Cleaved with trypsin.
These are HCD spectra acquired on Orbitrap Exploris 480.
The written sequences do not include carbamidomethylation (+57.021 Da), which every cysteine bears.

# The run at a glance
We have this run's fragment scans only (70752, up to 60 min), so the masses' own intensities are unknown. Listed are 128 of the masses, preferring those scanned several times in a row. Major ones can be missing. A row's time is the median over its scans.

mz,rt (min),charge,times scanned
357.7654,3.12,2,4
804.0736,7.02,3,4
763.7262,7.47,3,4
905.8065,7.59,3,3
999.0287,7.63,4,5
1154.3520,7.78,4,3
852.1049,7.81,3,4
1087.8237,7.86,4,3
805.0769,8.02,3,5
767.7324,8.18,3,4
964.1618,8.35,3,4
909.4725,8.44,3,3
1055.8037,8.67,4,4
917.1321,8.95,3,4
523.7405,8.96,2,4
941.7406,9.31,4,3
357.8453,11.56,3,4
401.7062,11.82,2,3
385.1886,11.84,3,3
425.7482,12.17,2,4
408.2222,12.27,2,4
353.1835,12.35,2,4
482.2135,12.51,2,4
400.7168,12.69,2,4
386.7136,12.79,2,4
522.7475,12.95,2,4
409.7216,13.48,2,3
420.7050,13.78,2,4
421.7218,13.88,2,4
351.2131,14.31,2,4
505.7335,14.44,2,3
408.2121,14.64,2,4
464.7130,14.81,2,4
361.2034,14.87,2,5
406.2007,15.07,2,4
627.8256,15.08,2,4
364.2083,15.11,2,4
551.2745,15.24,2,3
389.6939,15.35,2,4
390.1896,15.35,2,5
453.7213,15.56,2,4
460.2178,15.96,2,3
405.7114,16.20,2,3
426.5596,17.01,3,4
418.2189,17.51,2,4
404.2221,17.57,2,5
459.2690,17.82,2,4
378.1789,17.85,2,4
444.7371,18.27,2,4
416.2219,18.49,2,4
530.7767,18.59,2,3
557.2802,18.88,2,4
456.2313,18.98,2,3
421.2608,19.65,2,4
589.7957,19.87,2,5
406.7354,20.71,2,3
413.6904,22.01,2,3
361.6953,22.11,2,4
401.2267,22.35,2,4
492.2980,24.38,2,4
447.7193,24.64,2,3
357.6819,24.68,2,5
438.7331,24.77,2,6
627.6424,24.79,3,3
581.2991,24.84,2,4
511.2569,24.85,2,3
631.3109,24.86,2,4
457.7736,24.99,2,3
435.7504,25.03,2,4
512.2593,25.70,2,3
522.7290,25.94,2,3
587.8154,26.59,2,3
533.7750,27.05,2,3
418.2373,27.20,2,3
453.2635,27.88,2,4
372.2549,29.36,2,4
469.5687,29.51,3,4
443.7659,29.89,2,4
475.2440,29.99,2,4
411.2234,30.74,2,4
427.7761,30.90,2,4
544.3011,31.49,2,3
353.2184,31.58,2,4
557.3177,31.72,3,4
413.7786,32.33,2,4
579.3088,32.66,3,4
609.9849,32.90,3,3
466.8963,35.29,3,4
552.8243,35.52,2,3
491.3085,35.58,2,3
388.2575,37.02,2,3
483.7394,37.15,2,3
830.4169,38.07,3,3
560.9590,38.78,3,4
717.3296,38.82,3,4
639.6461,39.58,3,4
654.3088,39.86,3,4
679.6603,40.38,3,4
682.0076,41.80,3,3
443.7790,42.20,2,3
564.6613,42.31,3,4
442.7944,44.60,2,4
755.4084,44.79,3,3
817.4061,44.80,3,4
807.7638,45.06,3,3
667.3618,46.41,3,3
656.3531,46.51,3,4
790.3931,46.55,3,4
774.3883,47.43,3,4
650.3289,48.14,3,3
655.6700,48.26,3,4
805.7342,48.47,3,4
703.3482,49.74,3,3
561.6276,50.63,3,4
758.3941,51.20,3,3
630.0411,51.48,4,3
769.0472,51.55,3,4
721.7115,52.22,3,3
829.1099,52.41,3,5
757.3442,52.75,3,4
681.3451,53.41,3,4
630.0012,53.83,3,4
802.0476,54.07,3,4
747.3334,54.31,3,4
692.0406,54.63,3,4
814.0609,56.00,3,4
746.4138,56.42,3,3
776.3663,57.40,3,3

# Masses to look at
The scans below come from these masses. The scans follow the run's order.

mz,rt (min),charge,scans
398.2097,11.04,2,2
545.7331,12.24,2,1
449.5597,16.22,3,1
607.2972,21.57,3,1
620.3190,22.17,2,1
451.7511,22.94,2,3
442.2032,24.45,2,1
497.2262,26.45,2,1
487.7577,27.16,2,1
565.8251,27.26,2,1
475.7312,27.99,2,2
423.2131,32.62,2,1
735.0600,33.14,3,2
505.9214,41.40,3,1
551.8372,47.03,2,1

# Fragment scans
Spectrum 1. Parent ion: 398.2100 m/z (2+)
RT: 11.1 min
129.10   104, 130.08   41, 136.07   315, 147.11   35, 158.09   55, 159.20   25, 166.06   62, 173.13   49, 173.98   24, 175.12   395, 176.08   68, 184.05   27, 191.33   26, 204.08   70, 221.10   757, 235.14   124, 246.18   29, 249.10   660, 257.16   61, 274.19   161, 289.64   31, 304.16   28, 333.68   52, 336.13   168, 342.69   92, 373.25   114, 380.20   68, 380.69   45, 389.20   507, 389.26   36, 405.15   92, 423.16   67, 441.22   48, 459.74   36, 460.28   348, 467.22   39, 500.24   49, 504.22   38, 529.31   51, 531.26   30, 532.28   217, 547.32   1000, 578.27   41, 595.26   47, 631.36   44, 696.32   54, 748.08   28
Suggested sequence: [Gln->pyro-Glu]-QHSALTR [98%]
Assignments: {"y1-NH3": 158.09, "y1": 175.12, "a2": 221.10, "b2": 249.10, "y6-H2O++": 333.68, "b3": 336.13, "y6++": 342.69, "precursor-H2O++": 389.20, "y4": 460.28, "y5-H2O": 529.31, "y5": 547.32}

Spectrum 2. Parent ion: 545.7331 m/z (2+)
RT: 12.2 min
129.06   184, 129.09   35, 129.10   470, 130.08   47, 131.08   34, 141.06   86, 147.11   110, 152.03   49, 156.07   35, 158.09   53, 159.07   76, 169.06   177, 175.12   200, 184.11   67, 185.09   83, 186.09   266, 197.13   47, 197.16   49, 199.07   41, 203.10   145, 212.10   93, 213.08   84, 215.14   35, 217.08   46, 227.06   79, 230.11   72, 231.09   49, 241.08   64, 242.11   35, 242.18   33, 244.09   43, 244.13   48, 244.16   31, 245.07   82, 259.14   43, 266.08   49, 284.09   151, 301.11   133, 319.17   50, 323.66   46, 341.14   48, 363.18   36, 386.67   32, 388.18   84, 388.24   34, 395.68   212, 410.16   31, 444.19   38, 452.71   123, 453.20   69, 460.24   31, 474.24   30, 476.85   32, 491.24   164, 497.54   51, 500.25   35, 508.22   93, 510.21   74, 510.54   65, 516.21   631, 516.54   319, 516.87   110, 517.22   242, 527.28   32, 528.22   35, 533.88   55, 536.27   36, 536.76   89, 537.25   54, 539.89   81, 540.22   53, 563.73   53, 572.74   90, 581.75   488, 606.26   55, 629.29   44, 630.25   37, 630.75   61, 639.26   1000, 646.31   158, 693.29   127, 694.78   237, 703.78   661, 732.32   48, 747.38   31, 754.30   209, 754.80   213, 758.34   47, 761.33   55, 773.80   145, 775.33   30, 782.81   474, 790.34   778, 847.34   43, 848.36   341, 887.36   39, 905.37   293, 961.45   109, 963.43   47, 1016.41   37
Suggested sequence: GQDPSDQGMR [99%]
Assignments: {"a2": 158.09, "b2-NH3": 169.06, "y1": 175.12, "b2": 186.09, "b3-NH3": 284.09, "b3": 301.11, "internal QDP": 341.14, "y3": 363.18, "y7-H2O++": 386.67, "y7++": 395.68, "y8-H2O++": 444.19, "y4": 491.24, "y9-H2O++": 508.22, "y9++": 517.22, "y5": 606.26, "y6": 693.29, "y7": 790.34, "y8-H2O": 887.36, "y8": 905.37}

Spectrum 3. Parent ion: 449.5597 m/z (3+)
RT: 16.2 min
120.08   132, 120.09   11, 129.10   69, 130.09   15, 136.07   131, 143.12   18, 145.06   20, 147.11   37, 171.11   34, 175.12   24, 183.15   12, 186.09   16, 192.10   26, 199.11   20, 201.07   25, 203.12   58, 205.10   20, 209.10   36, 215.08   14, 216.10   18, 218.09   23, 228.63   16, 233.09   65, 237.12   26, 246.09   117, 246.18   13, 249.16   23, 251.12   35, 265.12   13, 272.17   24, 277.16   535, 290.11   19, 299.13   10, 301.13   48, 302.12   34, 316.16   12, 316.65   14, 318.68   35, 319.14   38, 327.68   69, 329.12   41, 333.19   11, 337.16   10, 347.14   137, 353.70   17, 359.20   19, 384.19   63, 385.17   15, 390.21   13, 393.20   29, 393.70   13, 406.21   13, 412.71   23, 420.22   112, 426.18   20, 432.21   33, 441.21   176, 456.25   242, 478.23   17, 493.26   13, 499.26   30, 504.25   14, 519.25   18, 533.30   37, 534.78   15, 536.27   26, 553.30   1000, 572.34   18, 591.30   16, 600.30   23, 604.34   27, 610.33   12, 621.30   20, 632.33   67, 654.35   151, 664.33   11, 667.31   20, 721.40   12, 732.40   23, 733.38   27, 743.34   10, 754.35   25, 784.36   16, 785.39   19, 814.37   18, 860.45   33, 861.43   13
Suggested sequence: FMAHQQAISSAR [90%]
Assignments: {"immonium F": 120.08, "y1": 175.12, "a2": 251.12, "b5-H2O++": 299.13, "y3-NH3": 316.16, "y3": 333.19, "y4": 420.22, "y9++": 499.26, "y5": 533.30, "y10++": 534.78, "y11++": 600.30, "y6": 604.34, "y7": 732.40, "b7": 814.37, "y8": 860.45}

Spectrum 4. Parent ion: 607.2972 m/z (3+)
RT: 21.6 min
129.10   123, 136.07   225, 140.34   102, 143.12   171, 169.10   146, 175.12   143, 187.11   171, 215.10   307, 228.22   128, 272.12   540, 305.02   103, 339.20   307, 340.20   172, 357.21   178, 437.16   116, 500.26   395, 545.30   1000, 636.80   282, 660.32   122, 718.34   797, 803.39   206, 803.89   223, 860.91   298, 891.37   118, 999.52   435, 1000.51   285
Suggested sequence: VDGIYSADPNKDPTATR [99%]
Assignments: {"immonium Y": 136.07, "y1": 175.12, "a2": 187.11, "b2": 215.10, "b3": 272.12, "internal YSAD": 437.16, "y9++": 500.26, "y5": 545.30, "y12++": 636.80, "y6": 660.32, "y13++": 718.34, "y15++": 803.39, "y15++ isotope": 803.89, "y16++": 860.91, "y9": 999.52}

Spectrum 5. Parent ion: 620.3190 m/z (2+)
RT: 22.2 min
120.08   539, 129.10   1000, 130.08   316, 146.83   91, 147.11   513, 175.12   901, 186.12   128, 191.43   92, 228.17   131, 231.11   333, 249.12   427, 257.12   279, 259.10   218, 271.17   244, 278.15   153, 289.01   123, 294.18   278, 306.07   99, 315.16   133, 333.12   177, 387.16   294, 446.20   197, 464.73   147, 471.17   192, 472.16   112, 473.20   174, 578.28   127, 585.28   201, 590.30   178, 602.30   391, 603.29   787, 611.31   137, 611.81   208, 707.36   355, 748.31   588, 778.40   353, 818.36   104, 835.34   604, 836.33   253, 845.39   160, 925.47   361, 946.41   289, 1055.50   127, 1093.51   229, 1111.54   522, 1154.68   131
Suggested sequence: KGEFAGGPTTFK [90%]
Assignments: {"immonium F": 120.08, "y1-H2O": 129.10, "y1-NH3": 130.08, "y1": 147.11, "b2": 186.12, "y2": 294.18, "b3": 315.16, "b10-H2O++": 464.73, "b6": 590.30, "precursor-H2O++": 611.31, "precursor-NH3++": 611.81, "y7": 707.36, "y8": 778.40, "b9": 845.39, "y9": 925.47, "b11": 1093.51, "y11": 1111.54}

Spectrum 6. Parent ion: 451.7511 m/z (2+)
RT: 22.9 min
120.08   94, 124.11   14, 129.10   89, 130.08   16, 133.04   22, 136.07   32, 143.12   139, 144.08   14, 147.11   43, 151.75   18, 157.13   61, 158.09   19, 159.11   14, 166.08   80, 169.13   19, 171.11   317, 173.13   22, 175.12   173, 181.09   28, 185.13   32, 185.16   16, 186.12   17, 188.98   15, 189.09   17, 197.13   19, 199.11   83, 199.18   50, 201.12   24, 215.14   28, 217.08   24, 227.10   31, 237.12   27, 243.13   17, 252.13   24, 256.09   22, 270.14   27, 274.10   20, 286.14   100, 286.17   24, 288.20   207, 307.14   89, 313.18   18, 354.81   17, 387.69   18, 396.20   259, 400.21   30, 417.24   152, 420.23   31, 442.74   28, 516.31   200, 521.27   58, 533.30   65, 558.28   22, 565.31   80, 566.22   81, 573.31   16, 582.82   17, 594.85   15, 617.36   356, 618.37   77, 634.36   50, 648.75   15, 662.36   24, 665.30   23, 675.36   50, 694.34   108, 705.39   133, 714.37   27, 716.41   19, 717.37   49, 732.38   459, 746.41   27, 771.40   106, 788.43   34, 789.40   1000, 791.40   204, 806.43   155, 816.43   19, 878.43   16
Suggested sequence: LGDTVEIR [99%]
Assignments: {"a2": 143.12, "y1-NH3": 158.09, "b2": 171.11, "internal TV-CO": 173.13, "y1": 175.12, "internal DT-CO": 189.09, "internal TV": 201.12, "internal EI-CO": 215.14, "internal DT": 217.08, "internal EI": 243.13, "internal GDT-H2O": 256.09, "internal GDT": 274.10, "b3": 286.14, "y2": 288.20, "y3-NH3": 400.21, "y3": 417.24, "precursor-H2O++": 442.74, "y4": 516.31, "y5": 617.36, "y6-H2O": 714.37, "y6": 732.38, "y7": 789.40}

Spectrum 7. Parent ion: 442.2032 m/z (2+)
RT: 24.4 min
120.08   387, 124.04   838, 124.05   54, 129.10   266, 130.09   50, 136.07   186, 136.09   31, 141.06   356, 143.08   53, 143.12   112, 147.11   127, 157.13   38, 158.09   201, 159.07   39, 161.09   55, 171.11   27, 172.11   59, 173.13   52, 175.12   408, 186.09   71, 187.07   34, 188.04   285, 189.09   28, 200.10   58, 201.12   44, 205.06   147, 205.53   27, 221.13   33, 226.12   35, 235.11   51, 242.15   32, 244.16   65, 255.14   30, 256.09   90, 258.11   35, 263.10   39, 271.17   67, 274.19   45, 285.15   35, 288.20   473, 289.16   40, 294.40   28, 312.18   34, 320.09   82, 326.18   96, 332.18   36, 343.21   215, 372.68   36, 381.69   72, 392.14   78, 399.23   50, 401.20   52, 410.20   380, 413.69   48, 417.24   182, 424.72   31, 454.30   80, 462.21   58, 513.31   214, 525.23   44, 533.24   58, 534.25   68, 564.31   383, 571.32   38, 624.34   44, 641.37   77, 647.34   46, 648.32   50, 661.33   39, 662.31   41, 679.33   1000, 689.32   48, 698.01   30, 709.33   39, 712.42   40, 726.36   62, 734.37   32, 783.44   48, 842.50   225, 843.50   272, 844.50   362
Suggested sequence: GM[Oxidation]DFEIR [99%]
Assignments: {"immonium F": 120.08, "b2-CH4SO": 141.06, "y1-NH3": 158.09, "y1": 175.12, "b2": 205.06, "b3-CH4SO": 256.09, "y2-NH3": 271.17, "y2": 288.20, "b3": 320.09, "y6-CH4SO++": 381.69, "internal DFE": 392.14, "y3-H2O": 399.23, "precursor-CH4SO++": 410.20, "y6++": 413.69, "y3": 417.24, "y4": 564.31, "y5-H2O": 661.33, "y5-NH3": 662.31, "y5": 679.33}
Probable second peptide in the scan: NAVDAAAAQGIPAR/3 at m/z 442.24, with b2 186.09, b3 285.15, y3 343.21, y5 513.31, y6 641.37, y8 783.44

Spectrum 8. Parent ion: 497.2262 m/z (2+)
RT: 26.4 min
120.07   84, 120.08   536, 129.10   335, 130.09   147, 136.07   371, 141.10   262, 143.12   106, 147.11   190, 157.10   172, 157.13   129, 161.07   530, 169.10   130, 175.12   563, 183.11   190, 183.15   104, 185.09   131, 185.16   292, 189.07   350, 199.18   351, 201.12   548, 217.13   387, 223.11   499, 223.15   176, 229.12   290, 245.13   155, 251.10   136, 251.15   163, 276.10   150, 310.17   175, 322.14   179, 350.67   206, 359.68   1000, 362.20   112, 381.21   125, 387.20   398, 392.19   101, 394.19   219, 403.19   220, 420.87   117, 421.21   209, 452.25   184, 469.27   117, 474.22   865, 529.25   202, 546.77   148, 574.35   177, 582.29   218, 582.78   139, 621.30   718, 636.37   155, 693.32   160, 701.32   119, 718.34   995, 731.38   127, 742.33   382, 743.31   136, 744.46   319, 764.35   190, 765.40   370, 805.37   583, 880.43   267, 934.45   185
Suggested sequence: GMSPFSPDR [99%]
Assignments: {"immonium F": 120.08, "internal SP-CO": 157.10, "a2": 161.07, "y1": 175.12, "internal SP": 185.09, "b2": 189.07, "internal PF-CO": 217.13, "internal PF": 245.13, "b3": 276.10, "y6-H2O++": 350.67, "y6++": 359.68, "y3": 387.20, "y7-H2O++": 394.19, "y7++": 403.19, "y4": 474.22, "y5": 621.30, "y6-NH3": 701.32, "y6": 718.34, "y7": 805.37}
Probable second peptide in the scan: SYAVIVTGGK/2 at m/z 497.78, with y1 147.11, b2 251.10, b3 322.14, y4 362.20, y6 574.35, y8 744.46

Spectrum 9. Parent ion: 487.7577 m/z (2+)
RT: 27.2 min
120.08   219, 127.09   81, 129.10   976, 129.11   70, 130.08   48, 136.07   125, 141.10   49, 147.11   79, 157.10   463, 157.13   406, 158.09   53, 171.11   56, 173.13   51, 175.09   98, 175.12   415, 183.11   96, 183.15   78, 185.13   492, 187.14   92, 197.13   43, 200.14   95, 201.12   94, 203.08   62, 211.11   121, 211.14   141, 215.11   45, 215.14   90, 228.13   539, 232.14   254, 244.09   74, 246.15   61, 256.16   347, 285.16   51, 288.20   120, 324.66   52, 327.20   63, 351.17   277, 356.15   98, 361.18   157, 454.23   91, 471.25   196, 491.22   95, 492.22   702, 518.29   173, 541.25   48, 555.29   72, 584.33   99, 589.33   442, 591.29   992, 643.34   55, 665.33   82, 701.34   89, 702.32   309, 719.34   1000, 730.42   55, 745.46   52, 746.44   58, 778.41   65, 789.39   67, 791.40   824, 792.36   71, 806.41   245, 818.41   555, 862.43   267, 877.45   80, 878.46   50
Suggested sequence: GVVQVMEGR [99%]
Assignments: {"a2": 129.10, "immonium R": 129.11, "b2": 157.10, "y1-NH3": 158.09, "y1": 175.12, "internal VQ-CO": 200.14, "y2-NH3": 215.11, "internal VQ": 228.13, "y2": 232.14, "b3": 256.16, "internal VVQ": 327.20, "y6-H2O++": 351.17, "y3": 361.18, "y4": 492.22, "y5": 591.29, "y6-H2O": 701.34, "y6-NH3": 702.32, "y6": 719.34, "y7": 818.41}

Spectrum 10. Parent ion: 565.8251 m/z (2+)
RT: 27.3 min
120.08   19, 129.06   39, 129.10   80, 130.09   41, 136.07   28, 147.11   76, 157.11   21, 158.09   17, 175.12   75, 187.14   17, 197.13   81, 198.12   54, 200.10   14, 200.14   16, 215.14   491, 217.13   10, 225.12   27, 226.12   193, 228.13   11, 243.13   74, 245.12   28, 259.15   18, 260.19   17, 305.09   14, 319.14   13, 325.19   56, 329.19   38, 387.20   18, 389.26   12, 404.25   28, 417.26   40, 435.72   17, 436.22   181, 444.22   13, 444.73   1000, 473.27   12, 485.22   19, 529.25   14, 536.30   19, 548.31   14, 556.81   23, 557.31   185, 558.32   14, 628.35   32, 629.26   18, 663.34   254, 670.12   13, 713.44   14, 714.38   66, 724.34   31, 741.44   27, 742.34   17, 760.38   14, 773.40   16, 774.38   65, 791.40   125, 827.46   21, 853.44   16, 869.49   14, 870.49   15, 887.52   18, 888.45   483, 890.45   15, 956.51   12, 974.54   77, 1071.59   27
Suggested sequence: RFLPNLQSR [90%]
Assignments: {"immonium F": 120.08, "y1-H2O": 157.11, "y1-NH3": 158.09, "y1": 175.12, "y2-NH3": 245.12, "a3": 389.26, "b3": 417.26, "precursor-H2O++": 556.81, "precursor-NH3++": 557.31, "b5": 628.35, "a6": 713.44, "y6": 714.38, "b6": 741.44, "y7": 827.46, "b7": 869.49, "b7 isotope": 870.49, "b8": 956.51, "y8": 974.54}

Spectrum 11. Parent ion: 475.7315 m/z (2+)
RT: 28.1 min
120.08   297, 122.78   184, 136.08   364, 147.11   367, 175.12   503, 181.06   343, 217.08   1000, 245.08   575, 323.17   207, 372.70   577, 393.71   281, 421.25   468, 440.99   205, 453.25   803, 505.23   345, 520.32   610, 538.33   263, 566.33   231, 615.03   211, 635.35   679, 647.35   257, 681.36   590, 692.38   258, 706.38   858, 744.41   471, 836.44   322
Suggested sequence: DEADVFVR [99%]
Assignments: {"immonium F": 120.08, "y1": 175.12, "a2": 217.08, "b2": 245.08, "y3": 421.25, "y4": 520.32, "y5": 635.35, "y6": 706.38}

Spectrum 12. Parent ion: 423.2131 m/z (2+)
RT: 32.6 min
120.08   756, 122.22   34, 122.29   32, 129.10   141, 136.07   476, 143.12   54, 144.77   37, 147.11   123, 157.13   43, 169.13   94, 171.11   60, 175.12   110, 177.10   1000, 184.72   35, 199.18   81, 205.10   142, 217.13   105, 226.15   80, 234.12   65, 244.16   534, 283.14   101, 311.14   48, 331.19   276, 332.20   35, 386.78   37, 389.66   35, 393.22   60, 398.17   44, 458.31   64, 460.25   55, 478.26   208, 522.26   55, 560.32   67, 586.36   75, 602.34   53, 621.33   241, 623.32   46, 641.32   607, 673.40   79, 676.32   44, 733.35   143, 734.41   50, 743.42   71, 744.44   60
Suggested sequence: GFYFSPK [99%]
Assignments: {"immonium F": 120.08, "y1-H2O": 129.10, "immonium Y": 136.07, "y1": 147.11, "a2": 177.10, "b2": 205.10, "y2-H2O": 226.15, "y2": 244.16, "internal FY-CO": 283.14, "internal FY": 311.14, "y3": 331.19, "internal YFS": 398.17, "y4-H2O": 460.25, "y4": 478.26, "y5": 641.32}

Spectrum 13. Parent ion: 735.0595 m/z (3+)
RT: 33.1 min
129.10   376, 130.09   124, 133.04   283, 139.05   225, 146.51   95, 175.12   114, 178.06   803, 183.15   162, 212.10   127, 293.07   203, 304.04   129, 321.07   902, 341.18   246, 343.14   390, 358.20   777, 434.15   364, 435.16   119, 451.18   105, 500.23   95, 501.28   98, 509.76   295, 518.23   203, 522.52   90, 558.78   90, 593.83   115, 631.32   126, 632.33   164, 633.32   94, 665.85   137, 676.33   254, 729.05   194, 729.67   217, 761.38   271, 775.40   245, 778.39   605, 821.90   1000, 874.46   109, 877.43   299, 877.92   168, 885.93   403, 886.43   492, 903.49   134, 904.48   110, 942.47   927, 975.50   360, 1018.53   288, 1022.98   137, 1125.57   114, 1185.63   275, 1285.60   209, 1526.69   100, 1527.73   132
Suggested sequence: RYEAGVVKDPITIEADATVR [90%]
Assignments: {"y1": 175.12, "internal KDP": 341.18, "y3-NH3": 358.20, "b9++": 509.76, "y6": 632.33, "b6": 676.33, "precursor-H2O+++": 729.05, "y7": 761.38, "b7": 775.40, "y8": 874.46, "b8": 903.49, "y9": 975.50, "b9": 1018.53, "y11": 1185.63}

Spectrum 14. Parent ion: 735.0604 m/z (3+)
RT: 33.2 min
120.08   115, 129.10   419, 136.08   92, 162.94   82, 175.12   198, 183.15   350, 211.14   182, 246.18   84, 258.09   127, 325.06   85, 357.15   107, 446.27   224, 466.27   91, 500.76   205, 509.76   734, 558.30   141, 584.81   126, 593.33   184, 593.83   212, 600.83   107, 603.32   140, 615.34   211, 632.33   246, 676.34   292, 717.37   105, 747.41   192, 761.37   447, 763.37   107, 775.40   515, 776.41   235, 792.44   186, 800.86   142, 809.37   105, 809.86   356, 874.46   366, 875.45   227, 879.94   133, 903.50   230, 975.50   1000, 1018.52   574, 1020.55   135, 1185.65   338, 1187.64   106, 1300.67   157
Same precursor as scan 13 and at about the same time. Shared peaks include that scan's b9, b9++, y1, y6, y7, y8, y9 and y11.
Suggested sequence: RYEAGVVKDPITIEADATVR [99%]
Assignments: {"immonium Y": 136.08, "y1": 175.12, "internal PI-CO": 183.15, "internal PI": 211.14, "y4": 446.27, "b9-H2O++": 500.76, "b9++": 509.76, "b10++": 558.30, "y11-NH3++": 584.81, "y11++": 593.33, "y6": 632.33, "b6": 676.34, "a7": 747.41, "y7": 761.37, "b7": 775.40, "y8": 874.46, "b8": 903.50, "y9": 975.50, "b9": 1018.52, "y11": 1185.65, "y12": 1300.67}

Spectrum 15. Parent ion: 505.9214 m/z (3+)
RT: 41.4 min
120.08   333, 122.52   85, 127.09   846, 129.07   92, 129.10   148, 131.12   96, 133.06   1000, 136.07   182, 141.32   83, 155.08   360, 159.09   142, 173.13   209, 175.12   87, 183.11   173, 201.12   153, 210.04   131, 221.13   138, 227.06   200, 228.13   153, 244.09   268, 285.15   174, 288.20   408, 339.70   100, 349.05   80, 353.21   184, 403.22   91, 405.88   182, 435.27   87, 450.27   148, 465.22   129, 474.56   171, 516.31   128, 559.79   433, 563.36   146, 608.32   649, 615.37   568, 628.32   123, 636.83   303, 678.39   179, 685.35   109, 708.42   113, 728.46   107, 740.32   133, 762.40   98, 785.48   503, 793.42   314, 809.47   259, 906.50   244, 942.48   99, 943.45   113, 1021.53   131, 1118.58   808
Suggested sequence: DQGPPDLDDIFRK [99%]
Assignments: {"immonium F": 120.08, "y1-H2O": 129.10, "b2-NH3": 227.06, "b2": 244.09, "y5++": 339.70, "y10+++": 405.88, "y3": 450.27, "y9++": 559.79, "y4": 563.36, "y10++": 608.32, "y11++": 636.83, "y5": 678.39, "y6": 793.42, "y7": 906.50, "y8": 1021.53, "y9": 1118.58}

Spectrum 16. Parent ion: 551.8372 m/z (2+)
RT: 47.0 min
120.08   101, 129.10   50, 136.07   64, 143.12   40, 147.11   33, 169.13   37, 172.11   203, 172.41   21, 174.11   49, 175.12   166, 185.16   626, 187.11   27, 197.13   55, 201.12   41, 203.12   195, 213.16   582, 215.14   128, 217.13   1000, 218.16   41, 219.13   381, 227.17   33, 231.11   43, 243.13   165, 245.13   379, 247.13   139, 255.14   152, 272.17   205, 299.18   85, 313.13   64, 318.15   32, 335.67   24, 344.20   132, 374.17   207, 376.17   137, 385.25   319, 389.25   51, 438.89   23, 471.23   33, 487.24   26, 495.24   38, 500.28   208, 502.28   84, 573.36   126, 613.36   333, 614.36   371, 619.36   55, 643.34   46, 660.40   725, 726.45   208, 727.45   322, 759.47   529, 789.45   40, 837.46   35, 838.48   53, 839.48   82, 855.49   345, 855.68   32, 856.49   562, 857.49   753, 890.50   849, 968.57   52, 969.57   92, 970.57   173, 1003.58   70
Suggested sequence: VLMVSALITR [99%]
Assignments: {"y1": 175.12, "a2": 185.16, "b2": 213.16, "b3": 344.20, "y3": 389.25, "y5": 573.36, "y6": 660.40, "y7": 759.47, "y8": 890.50, "y9": 1003.58}

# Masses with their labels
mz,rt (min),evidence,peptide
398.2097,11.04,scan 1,[Gln->pyro-Glu]-QHSALTR
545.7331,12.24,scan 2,GQDPSDQGMR
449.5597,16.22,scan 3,FMAHQQAISSAR
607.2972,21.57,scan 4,VDGIYSADPNKDPTATR
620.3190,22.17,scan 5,KGEFAGGPTTFK
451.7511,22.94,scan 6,LGDTVEIR
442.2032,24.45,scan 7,GM[Oxidation]DFEIR
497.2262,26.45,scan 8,GMSPFSPDR
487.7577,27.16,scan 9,GVVQVMEGR
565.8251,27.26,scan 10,RFLPNLQSR
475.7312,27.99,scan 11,DEADVFVR
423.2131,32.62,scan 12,GFYFSPK
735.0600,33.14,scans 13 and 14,RYEAGVVKDPITIEADATVR
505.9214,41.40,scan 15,DQGPPDLDDIFRK
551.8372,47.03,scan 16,VLMVSALITR